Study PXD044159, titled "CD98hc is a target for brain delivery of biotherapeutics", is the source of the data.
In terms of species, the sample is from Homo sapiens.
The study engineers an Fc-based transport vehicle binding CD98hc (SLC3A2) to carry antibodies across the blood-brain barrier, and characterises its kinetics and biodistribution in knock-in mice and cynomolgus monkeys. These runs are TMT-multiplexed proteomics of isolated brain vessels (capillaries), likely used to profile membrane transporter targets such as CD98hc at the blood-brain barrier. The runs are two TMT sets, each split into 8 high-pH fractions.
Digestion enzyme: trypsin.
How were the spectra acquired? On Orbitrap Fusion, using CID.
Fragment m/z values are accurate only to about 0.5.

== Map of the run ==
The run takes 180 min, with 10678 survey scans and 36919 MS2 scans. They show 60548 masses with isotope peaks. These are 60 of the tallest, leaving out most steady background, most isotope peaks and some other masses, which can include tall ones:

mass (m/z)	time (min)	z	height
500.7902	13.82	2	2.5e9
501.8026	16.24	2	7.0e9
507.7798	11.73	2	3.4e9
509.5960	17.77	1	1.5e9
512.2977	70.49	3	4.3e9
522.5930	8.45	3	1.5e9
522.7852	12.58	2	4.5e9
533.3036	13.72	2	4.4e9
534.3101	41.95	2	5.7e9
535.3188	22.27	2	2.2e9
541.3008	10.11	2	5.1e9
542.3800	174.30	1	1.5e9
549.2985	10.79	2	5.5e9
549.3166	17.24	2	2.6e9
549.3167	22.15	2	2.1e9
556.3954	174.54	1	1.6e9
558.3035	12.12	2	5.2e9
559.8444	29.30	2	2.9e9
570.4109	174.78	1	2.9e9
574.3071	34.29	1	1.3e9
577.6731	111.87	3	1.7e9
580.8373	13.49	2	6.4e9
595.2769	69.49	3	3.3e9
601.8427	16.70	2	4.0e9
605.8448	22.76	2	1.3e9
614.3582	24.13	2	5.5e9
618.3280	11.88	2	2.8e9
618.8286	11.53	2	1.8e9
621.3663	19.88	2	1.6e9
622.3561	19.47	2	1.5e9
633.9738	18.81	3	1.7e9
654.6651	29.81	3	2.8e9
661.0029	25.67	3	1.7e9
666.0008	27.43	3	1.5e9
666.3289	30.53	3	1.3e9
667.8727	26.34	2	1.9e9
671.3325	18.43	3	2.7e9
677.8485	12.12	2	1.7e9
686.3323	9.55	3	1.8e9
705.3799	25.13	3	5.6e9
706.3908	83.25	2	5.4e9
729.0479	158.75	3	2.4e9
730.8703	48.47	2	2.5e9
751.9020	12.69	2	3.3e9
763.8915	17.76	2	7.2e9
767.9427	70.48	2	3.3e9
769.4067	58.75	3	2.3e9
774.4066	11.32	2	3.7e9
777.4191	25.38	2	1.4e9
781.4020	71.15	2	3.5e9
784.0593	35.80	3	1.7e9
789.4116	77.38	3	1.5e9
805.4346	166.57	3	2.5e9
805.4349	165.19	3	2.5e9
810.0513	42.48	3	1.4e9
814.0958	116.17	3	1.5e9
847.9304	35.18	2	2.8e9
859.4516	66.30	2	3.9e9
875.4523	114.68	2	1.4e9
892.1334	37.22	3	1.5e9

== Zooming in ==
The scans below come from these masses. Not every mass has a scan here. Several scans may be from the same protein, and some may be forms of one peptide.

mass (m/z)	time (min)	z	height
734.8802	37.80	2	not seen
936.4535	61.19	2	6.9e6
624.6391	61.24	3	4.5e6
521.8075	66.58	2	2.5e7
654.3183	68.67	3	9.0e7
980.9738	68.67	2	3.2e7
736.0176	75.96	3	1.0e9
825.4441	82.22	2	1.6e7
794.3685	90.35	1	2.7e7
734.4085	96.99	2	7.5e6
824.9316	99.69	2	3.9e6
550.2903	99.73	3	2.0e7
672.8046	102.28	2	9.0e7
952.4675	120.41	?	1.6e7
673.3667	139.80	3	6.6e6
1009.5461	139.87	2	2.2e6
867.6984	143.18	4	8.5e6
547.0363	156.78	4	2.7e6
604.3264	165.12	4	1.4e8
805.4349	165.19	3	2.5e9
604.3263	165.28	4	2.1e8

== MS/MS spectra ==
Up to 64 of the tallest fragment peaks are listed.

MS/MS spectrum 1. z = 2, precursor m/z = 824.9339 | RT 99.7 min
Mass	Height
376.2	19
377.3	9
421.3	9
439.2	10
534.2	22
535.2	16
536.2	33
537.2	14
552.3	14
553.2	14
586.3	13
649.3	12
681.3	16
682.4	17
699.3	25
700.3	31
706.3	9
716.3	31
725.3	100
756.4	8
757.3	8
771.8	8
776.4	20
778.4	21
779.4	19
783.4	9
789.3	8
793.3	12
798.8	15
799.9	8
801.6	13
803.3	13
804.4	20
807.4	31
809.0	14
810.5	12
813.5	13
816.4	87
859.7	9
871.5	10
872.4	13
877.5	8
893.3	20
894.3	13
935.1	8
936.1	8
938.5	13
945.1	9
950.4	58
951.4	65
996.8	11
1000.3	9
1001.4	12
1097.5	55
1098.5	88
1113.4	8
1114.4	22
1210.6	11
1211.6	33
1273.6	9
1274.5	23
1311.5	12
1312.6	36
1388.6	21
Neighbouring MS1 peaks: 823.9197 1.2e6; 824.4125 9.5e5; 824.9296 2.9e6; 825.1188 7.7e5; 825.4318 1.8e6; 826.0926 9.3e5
Putative IDs:
1) SLHTLFGDELC(+57.02)K(+229.16) (confidence 99%)
Source protein: Albumin (ALB, P02769, Bos taurus), a common contaminant
Assignments: 376.2 -> y1, 536.2 -> y2, 649.3 -> y3, 778.4 -> y4, 893.3 -> y5, 950.4 -> y6, 1097.5 -> y7, 1210.6 -> y8, 1311.5 -> y9, 725.3 -> y10^2, 439.2 -> b4, 552.3 -> b5, 699.3 -> b6, 756.4 -> b7, 871.5 -> b8, 1000.3 -> b9, 1113.4 -> b10, 1273.6 -> b11, 421.3 -> b4-H2O, 534.2 -> b5-H2O, 681.3 -> b6-H2O, 537.2 -> y2 iso1, 894.3 -> y5 iso1

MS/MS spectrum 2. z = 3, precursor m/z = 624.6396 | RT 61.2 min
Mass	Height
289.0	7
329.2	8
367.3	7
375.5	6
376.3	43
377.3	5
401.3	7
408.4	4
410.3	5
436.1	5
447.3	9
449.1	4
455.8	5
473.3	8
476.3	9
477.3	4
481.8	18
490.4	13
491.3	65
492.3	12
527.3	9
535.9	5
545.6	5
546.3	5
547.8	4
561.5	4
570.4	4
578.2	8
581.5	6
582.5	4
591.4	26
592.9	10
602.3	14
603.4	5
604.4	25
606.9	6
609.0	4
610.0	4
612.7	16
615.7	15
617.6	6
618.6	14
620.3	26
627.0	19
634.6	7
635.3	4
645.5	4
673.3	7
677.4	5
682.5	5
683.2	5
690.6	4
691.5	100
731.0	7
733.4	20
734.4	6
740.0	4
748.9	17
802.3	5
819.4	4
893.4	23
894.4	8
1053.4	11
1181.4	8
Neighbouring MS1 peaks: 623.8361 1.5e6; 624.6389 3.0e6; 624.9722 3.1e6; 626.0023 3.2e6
Putative IDs:
1) (+229.16)-VFQEC(+57.02)C(+57.02)QAEDK(+229.16) (confidence 99%)
Source protein: Albumin (ALB, P02769, Bos taurus), a common contaminant
Assignments: 376.3 -> y1, 491.3 -> y2, 620.3 -> y3, 819.4 -> y5, 410.3 -> y5^2, 490.4 -> y6^2, 570.4 -> y7^2, 329.2 -> b1, 476.3 -> b2, 604.4 -> b3, 733.4 -> b4, 893.4 -> b5, 447.3 -> b5^2, 1053.4 -> b6, 527.3 -> b6^2, 1181.4 -> b7, 591.4 -> b7^2, 627.0 -> b8^2, 748.9 -> b10^2, 473.3 -> y2-H2O, 602.3 -> y3-H2O, 673.3 -> y4-H2O, 691.5 -> b9^2 or y4, 618.6 -> parent-H2O^3, 377.3 -> y1 iso1, 492.3 -> y2 iso1, 734.4 -> b4 iso1, 894.4 -> b5 iso1

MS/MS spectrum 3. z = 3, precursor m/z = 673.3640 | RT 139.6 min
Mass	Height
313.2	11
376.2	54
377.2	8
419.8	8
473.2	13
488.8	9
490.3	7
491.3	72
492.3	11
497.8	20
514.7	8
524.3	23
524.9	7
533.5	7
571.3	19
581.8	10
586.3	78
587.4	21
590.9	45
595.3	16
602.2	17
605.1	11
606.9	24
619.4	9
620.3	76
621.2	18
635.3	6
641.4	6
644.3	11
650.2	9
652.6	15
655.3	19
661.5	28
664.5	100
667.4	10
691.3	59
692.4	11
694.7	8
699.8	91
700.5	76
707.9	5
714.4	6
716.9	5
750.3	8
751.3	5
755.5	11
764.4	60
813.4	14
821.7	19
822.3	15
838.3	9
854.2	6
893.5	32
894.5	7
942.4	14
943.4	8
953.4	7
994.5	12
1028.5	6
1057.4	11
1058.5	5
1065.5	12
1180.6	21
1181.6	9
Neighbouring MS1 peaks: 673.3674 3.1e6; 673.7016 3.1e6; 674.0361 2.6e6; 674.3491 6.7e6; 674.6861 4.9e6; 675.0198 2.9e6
Putative IDs:
1) (+229.16)-ENLPPLTADFAEDK(+229.16) (confidence 99%)
Source protein: Albumin (ALB, P02769, Bos taurus), a common contaminant
Assignments: 376.2 -> y1, 491.3 -> y2, 620.3 -> y3, 691.3 -> y4, 838.3 -> y5, 419.8 -> y5^2, 953.4 -> y6, 716.9 -> y11^2, 473.2 -> b2, 586.3 -> b3, 893.5 -> b6, 994.5 -> b7, 497.8 -> b7^2, 1065.5 -> b8, 533.5 -> b8^2, 1180.6 -> b9, 590.9 -> b9^2, 664.5 -> b10^2, 699.8 -> b11^2, 764.4 -> b12^2, 707.9 -> y11-H2O^2, 488.8 -> b7-H2O^2, 524.3 -> b8-H2O^2, 581.8 -> b9-H2O^2, 755.5 -> b12-H2O^2, 655.3 -> a4 or b10-H2O^2, 667.4 -> parent-H2O^3, 377.2 -> y1 iso1, 492.3 -> y2 iso1, 587.4 -> b3 iso1, 621.2 -> y3 iso1, 692.4 -> y4 iso1, 894.5 -> b6 iso1, 1181.6 -> b9 iso1

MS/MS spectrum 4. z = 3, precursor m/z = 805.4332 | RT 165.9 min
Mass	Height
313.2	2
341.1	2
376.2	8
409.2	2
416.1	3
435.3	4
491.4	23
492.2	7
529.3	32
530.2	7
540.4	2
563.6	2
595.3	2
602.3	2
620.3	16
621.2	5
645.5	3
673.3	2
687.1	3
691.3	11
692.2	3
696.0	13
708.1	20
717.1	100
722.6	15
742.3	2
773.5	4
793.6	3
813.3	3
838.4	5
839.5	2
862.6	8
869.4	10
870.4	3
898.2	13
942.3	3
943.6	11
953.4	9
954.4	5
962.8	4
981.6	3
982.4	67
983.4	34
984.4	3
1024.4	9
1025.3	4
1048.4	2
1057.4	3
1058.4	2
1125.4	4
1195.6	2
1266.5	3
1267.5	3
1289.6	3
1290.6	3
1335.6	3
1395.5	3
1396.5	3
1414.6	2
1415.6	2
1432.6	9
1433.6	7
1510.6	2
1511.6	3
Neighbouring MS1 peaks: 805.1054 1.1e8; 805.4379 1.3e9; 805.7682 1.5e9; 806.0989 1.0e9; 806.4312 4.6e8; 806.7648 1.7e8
Against scan 3, the neutral mass is about 396.21 Da heavier. Shared peaks include that scan's y1, y2, y3, y4, y5, y6 and y11^2. Shifted by that mass, divided by the ion's charge: scan 3's b2 to 869.4 (b6 here), b3 to 982.4 (b7 here), b6 to 1289.6 (b10 here), b7^2 to 696.0 (b11^2 here), b10^2 to 862.6 (b14^2 here).
Putative IDs:
1) (+229.16)-DAIPENLPPLTADFAEDK(+229.16) (confidence 99%)
Source protein: Albumin (ALB, P02769, Bos taurus), a common contaminant
Assignments: 376.2 -> y1, 491.4 -> y2, 620.3 -> y3, 691.3 -> y4, 838.4 -> y5, 953.4 -> y6, 1024.4 -> y7, 1125.4 -> y8, 1335.6 -> y10, 1432.6 -> y11, 717.1 -> y11^2, 773.5 -> y12^2, 943.6 -> y15^2, 416.1 -> b2, 529.3 -> b3, 869.4 -> b6, 982.4 -> b7, 1289.6 -> b10, 645.5 -> b10^2, 696.0 -> b11^2, 862.6 -> b14^2, 898.2 -> b15^2, 602.3 -> y3-H2O, 673.3 -> y4-H2O, 1414.6 -> y11-H2O, 708.1 -> y11-H2O^2, 722.6 -> b12-H2O^2, 492.2 -> y2 iso1, 530.2 -> b3 iso1, 621.2 -> y3 iso1, 692.2 -> y4 iso1, 839.5 -> y5 iso1, 870.4 -> b6 iso1, 954.4 -> y6 iso1, 983.4 -> b7 iso1, 1025.3 -> y7 iso1, 1415.6 -> y11-H2O iso1, 1433.6 -> y11 iso1

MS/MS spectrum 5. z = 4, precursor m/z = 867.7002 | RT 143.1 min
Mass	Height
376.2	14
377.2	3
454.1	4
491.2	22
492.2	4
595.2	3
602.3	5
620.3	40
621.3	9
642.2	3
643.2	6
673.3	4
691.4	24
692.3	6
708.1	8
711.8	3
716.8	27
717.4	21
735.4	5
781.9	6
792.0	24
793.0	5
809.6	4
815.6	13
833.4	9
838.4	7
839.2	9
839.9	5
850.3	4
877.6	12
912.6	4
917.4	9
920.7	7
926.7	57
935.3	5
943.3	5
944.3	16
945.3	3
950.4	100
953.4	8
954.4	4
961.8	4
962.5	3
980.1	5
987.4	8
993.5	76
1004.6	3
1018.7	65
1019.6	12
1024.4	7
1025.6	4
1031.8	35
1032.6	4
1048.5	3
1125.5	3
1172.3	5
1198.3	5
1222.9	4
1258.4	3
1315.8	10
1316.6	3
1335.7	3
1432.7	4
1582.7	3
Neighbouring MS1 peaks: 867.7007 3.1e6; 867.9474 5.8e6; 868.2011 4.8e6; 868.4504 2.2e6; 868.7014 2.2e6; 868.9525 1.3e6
Relative to scan 4, the neutral mass is about 1053.49 Da heavier. The peaks in common include scan 4's y4, y5, y6, y7, y8, y10, y11 and y11^2. Moved by the same mass, divided by the ion's charge: scan 4's b3 to 1582.7 (b12 here), b10^2 to 1172.3 (b19^2 here).
Putative IDs:
1) SHC(+57.02)IAEVEK(+229.16)DAIPENLPPLTADFAEDK(+229.16) (confidence 99%)
Source protein: Albumin (ALB, P02769, Bos taurus), a common contaminant
Assignments: 376.2 -> y1, 491.2 -> y2, 620.3 -> y3, 691.4 -> y4, 838.4 -> y5, 953.4 -> y6, 1024.4 -> y7, 1125.5 -> y8, 1335.7 -> y10, 1432.7 -> y11, 716.8 -> y11^2, 735.4 -> b11^2, 1582.7 -> b12, 792.0 -> b12^2, 1018.7 -> b16^2, 1172.3 -> b19^2, 815.6 -> b20^3, 839.2 -> b21^3, 1315.8 -> b22^2, 877.6 -> b22^3, 926.7 -> b23^3, 950.4 -> b24^3, 993.5 -> b25^3, 1031.8 -> b26^3, 602.3 -> y3-H2O, 673.3 -> y4-H2O, 833.4 -> b21-H2O^3 or b21-NH3^3, 377.2 -> y1 iso1, 492.2 -> y2 iso1, 621.3 -> y3 iso1, 692.3 -> y4 iso1, 954.4 -> y6 iso1, 1025.6 -> y7 iso1

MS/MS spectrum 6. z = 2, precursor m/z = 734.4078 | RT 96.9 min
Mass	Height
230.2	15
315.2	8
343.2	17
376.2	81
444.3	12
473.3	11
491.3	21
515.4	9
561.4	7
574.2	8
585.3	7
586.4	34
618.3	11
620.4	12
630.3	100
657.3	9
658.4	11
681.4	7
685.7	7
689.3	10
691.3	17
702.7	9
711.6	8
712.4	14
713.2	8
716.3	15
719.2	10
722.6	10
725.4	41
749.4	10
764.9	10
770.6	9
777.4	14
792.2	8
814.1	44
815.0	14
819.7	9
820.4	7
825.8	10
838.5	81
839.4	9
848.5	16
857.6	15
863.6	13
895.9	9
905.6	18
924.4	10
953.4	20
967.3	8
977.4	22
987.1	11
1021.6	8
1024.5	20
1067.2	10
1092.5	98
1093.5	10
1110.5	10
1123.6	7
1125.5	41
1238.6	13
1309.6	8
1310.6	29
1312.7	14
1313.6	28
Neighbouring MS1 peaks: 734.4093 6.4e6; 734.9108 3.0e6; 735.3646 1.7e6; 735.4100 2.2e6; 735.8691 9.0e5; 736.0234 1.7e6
Against scan 3, this peptide measures about 550.27 Da lighter. Shared peaks include that scan's y1, y2, y3, y4, y5 and y6. Moved by the same mass: scan 3's b6 to 343.2 (b1 here), b7 to 444.3 (b2 here), b8 to 515.4 (b3 here), b9 to 630.3 (b4 here).
Putative IDs:
1) (+229.16)-LTADFAEDK(+229.16) (confidence 99%)
Source protein: Albumin (ALB, P02769, Bos taurus), a common contaminant
Assignments: 376.2 -> y1, 491.3 -> y2, 620.4 -> y3, 691.3 -> y4, 838.5 -> y5, 953.4 -> y6, 1024.5 -> y7, 1125.5 -> y8, 343.2 -> b1, 444.3 -> b2, 515.4 -> b3, 630.3 -> b4, 777.4 -> b5, 848.5 -> b6, 977.4 -> b7, 1092.5 -> b8, 473.3 -> y2-H2O, 315.2 -> a1, 749.4 -> a5, 725.4 -> parent-H2O^2, 839.4 -> y5 iso1, 1093.5 -> b8 iso1

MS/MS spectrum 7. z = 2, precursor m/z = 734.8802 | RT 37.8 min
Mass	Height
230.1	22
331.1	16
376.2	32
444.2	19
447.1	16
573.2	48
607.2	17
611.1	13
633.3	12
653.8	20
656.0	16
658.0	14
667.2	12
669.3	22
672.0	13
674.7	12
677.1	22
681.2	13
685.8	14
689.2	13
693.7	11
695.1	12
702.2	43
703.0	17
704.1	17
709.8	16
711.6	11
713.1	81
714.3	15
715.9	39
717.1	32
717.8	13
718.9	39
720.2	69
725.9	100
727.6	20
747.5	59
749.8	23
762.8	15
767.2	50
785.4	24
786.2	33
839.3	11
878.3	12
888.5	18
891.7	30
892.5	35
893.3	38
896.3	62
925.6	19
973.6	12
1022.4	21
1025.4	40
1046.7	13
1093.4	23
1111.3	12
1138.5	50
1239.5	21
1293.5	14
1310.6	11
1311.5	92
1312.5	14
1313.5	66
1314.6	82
Putative IDs:
1) (+229.16)-TLEEC(+57.02)C(+57.02)AK(+229.16) (confidence 99%)
Source protein: Albumin (ALB, P02769, Bos taurus), a common contaminant
Assignments: 376.2 -> y1, 447.1 -> y2, 607.2 -> y3, 767.2 -> y4, 896.3 -> y5, 1025.4 -> y6, 1138.5 -> y7, 331.1 -> b1, 444.2 -> b2, 573.2 -> b3, 702.2 -> b4, 1022.4 -> b6, 1093.4 -> b7, 878.3 -> y5-H2O, 725.9 -> parent-H2O^2, 703.0 -> b4 iso1

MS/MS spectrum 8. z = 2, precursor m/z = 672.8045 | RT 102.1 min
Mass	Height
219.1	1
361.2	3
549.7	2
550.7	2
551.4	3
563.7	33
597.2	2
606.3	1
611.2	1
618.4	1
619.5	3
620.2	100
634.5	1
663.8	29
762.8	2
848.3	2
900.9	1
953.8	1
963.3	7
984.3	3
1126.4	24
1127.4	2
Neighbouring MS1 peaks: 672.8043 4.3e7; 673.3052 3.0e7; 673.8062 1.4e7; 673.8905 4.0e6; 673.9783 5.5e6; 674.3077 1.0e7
Putative IDs:
1) (+229.16)-MPC(+57.02)TEDYLS (confidence 99%)
Source protein: Albumin (ALB, P02769, Bos taurus), a common contaminant
Assignments: 219.1 -> y2, 984.3 -> y8, 361.2 -> b1, 848.3 -> b5, 963.3 -> b6, 1126.4 -> b7, 663.8 -> parent-H2O^2, 1127.4 -> b7 iso1

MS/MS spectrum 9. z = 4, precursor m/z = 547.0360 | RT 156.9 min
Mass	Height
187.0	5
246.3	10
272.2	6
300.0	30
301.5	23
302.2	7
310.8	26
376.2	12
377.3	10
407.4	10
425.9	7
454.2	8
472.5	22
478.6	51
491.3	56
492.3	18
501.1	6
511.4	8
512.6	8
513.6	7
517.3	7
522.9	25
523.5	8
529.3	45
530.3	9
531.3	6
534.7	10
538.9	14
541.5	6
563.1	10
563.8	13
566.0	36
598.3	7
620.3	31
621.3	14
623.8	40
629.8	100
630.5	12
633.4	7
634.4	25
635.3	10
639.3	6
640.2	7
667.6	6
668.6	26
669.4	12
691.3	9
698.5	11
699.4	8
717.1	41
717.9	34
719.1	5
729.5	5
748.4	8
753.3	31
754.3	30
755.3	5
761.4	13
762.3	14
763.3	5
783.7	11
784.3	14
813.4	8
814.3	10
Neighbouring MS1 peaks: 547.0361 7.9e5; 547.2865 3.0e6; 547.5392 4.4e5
Compared with scan 4, the neutral mass is about 229.16 Da lighter. Recurring here: scan 4's y1, y2, y3, y4 and y11^2. Shifted by that mass: scan 4's b2 to 187.0, b3 to 300.0, b6 to 640.2, b7 to 753.3.
Putative IDs:
1) DAIPENLPPLTADFAEDK(+229.16) (confidence 99%)
Source protein: Albumin (ALB, P02769, Bos taurus), a common contaminant
Assignments: 376.2 -> y1, 491.3 -> y2, 246.3 -> y2^2, 620.3 -> y3, 310.8 -> y3^2, 691.3 -> y4, 668.6 -> y10^2, 717.1 -> y11^2, 187.0 -> b2, 300.0 -> b3, 640.2 -> b6, 753.3 -> b7, 272.2 -> a3, 492.3 -> y2 iso1, 621.3 -> y3 iso1

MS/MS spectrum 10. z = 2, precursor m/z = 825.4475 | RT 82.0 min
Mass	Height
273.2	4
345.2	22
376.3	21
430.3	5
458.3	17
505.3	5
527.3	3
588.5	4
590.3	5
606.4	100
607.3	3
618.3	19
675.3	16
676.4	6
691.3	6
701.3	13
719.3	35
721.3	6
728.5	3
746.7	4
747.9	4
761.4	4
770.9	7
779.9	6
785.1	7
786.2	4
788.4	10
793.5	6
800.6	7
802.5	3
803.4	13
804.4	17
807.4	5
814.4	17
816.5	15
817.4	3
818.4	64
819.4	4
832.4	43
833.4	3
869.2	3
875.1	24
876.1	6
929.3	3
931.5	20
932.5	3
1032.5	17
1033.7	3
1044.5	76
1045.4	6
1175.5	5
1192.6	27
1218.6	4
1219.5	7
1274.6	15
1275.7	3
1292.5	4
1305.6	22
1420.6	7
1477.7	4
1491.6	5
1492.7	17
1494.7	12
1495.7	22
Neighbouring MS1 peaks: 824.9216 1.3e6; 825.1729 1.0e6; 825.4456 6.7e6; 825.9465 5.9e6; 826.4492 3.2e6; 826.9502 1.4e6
Putative IDs:
1) (+229.16)-DIC(+57.02)TLPDTEK(+229.16) (confidence 99%)
Source protein: Albumin (ALB, P02769, Bos taurus), a common contaminant
Assignments: 376.3 -> y1, 505.3 -> y2, 606.4 -> y3, 721.3 -> y4, 818.4 -> y5, 931.5 -> y6, 1032.5 -> y7, 1192.6 -> y8, 1305.6 -> y9, 345.2 -> b1, 458.3 -> b2, 618.3 -> b3, 719.3 -> b4, 832.4 -> b5, 929.3 -> b6, 1044.5 -> b7, 1274.6 -> b9, 1175.5 -> y8-NH3, 701.3 -> b4-H2O, 814.4 -> b5-H2O, 430.3 -> a2, 590.3 -> a3, 691.3 -> a4, 804.4 -> a5, 816.5 -> parent-H2O^2, 607.3 -> y3 iso1, 819.4 -> y5 iso1, 833.4 -> b5 iso1, 932.5 -> y6 iso1, 1033.7 -> y7 iso1, 1045.4 -> b7 iso1, 1275.7 -> b9 iso1

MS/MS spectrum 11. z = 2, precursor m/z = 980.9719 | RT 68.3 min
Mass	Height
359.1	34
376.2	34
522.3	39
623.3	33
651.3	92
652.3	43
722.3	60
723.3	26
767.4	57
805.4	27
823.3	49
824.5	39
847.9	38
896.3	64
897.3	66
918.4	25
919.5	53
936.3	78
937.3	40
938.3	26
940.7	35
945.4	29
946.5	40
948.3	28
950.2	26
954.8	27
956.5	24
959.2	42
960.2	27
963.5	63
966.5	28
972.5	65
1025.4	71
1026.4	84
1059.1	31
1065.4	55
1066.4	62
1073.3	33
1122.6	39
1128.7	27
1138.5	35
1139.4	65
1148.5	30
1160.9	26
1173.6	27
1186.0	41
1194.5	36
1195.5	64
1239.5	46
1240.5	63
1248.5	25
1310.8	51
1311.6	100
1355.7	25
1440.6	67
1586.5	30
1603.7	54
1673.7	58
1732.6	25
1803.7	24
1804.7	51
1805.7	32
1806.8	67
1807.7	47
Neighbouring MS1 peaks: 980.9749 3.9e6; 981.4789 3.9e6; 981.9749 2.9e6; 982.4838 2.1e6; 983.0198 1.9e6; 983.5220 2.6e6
Compared with scan 7, the neutral mass is about 492.18 Da heavier. Shared peaks include that scan's y1, y4, y5, y6 and y7. Shifted by that mass: that scan's b1 to 823.3 (b5 here), b2 to 936.3 (b6 here), b3 to 1065.4 (b7 here), b4 to 1194.5 (b8 here).
Putative IDs:
1) (+229.16)-EYEATLEEC(+57.02)C(+57.02)AK(+229.16) (confidence 99%)
Source protein: Albumin (ALB, P02769, Bos taurus), a common contaminant
Assignments: 376.2 -> y1, 767.4 -> y4, 896.3 -> y5, 1025.4 -> y6, 1138.5 -> y7, 1239.5 -> y8, 359.1 -> b1, 522.3 -> b2, 651.3 -> b3, 722.3 -> b4, 823.3 -> b5, 936.3 -> b6, 1065.4 -> b7, 1194.5 -> b8, 805.4 -> b5-H2O, 918.4 -> b6-H2O, 623.3 -> a3, 652.3 -> b3 iso1, 723.3 -> b4 iso1, 937.3 -> b6 iso1

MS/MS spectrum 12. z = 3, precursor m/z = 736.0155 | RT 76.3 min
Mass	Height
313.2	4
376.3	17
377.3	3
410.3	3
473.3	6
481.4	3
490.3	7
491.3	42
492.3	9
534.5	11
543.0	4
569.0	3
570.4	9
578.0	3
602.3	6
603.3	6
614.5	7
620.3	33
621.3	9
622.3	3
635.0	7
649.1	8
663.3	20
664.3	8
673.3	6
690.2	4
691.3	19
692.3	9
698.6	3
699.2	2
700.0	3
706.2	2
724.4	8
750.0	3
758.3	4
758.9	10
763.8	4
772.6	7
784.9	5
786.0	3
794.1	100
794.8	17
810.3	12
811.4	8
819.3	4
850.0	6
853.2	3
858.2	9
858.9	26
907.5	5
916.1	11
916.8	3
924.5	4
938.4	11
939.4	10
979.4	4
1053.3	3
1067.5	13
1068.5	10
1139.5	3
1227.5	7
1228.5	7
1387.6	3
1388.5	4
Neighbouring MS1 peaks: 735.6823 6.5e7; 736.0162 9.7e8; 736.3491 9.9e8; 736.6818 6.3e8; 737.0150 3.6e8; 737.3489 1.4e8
Against scan 2, the neutral mass is about 334.13 Da heavier. The peaks in common include that scan's y1, y2, y3, y5, y5^2 and y7^2. Shifted by that mass: scan 2's b1 to 663.3 (b4 here), b2 to 810.3 (b5 here), b3 to 938.4 (b6 here), b4 to 1067.5 (b7 here), b5 to 1227.5 (b8 here).
Putative IDs:
1) (+229.16)-YNGVFQEC(+57.02)C(+57.02)QAEDK(+229.16) (confidence 99%)
Source protein: Albumin (ALB, P02769, Bos taurus), a common contaminant
Assignments: 376.3 -> y1, 491.3 -> y2, 620.3 -> y3, 691.3 -> y4, 819.3 -> y5, 410.3 -> y5^2, 979.4 -> y6, 1139.5 -> y7, 570.4 -> y7^2, 663.3 -> b4, 810.3 -> b5, 938.4 -> b6, 1067.5 -> b7, 534.5 -> b7^2, 1227.5 -> b8, 614.5 -> b8^2, 1387.6 -> b9, 758.3 -> b10^2, 794.1 -> b11^2, 858.2 -> b12^2, 916.1 -> b13^2, 473.3 -> y2-H2O, 602.3 -> y3-H2O, 673.3 -> y4-H2O, 784.9 -> b11-H2O^2, 377.3 -> y1 iso1, 492.3 -> y2 iso1, 621.3 -> y3 iso1, 664.3 -> b4 iso1, 692.3 -> y4 iso1, 811.4 -> b5 iso1, 1068.5 -> b7 iso1, 1228.5 -> b8 iso1

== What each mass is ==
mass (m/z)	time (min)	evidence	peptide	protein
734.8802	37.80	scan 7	(+229.16)-TLEEC(+57.02)C(+57.02)AK(+229.16)	ALB of Bos taurus, a contaminant
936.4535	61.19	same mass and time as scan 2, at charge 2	(+229.16)-VFQEC(+57.02)C(+57.02)QAEDK(+229.16)	ALB of Bos taurus, a contaminant
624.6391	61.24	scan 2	(+229.16)-VFQEC(+57.02)C(+57.02)QAEDK(+229.16)	ALB of Bos taurus, a contaminant
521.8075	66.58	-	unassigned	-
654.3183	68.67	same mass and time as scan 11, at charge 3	(+229.16)-EYEATLEEC(+57.02)C(+57.02)AK(+229.16)	ALB of Bos taurus, a contaminant
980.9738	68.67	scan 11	(+229.16)-EYEATLEEC(+57.02)C(+57.02)AK(+229.16)	ALB of Bos taurus, a contaminant
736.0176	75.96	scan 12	(+229.16)-YNGVFQEC(+57.02)C(+57.02)QAEDK(+229.16)	ALB of Bos taurus, a contaminant
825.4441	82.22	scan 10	(+229.16)-DIC(+57.02)TLPDTEK(+229.16)	ALB of Bos taurus, a contaminant
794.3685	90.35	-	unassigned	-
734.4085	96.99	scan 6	(+229.16)-LTADFAEDK(+229.16)	ALB of Bos taurus, a contaminant
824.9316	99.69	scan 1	SLHTLFGDELC(+57.02)K(+229.16)	ALB of Bos taurus, a contaminant
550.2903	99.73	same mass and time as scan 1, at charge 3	SLHTLFGDELC(+57.02)K(+229.16)	ALB of Bos taurus, a contaminant
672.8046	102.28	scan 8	(+229.16)-MPC(+57.02)TEDYLS	ALB of Bos taurus, a contaminant
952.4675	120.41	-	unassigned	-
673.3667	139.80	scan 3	(+229.16)-ENLPPLTADFAEDK(+229.16)	ALB of Bos taurus, a contaminant
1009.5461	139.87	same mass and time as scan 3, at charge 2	(+229.16)-ENLPPLTADFAEDK(+229.16)	ALB of Bos taurus, a contaminant
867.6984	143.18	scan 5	SHC(+57.02)IAEVEK(+229.16)DAIPENLPPLTADFAEDK(+229.16)	ALB of Bos taurus, a contaminant
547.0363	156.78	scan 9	DAIPENLPPLTADFAEDK(+229.16)	ALB of Bos taurus, a contaminant
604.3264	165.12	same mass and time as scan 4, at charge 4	(+229.16)-DAIPENLPPLTADFAEDK(+229.16)	ALB of Bos taurus, a contaminant
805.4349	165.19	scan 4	(+229.16)-DAIPENLPPLTADFAEDK(+229.16)	ALB of Bos taurus, a contaminant
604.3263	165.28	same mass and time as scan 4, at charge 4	(+229.16)-DAIPENLPPLTADFAEDK(+229.16)	ALB of Bos taurus, a contaminant

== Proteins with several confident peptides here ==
- Scans 1, 2, 3, 4, 5, 6, 7, 8, 9, 10, 11 and 12: 11 peptides of Albumin (ALB, P02769, Bos taurus), a common contaminant. These scans cover residues 89-100, 184-197, 310-336, 375-386, 469-477 and 535-544 of its 607 residues.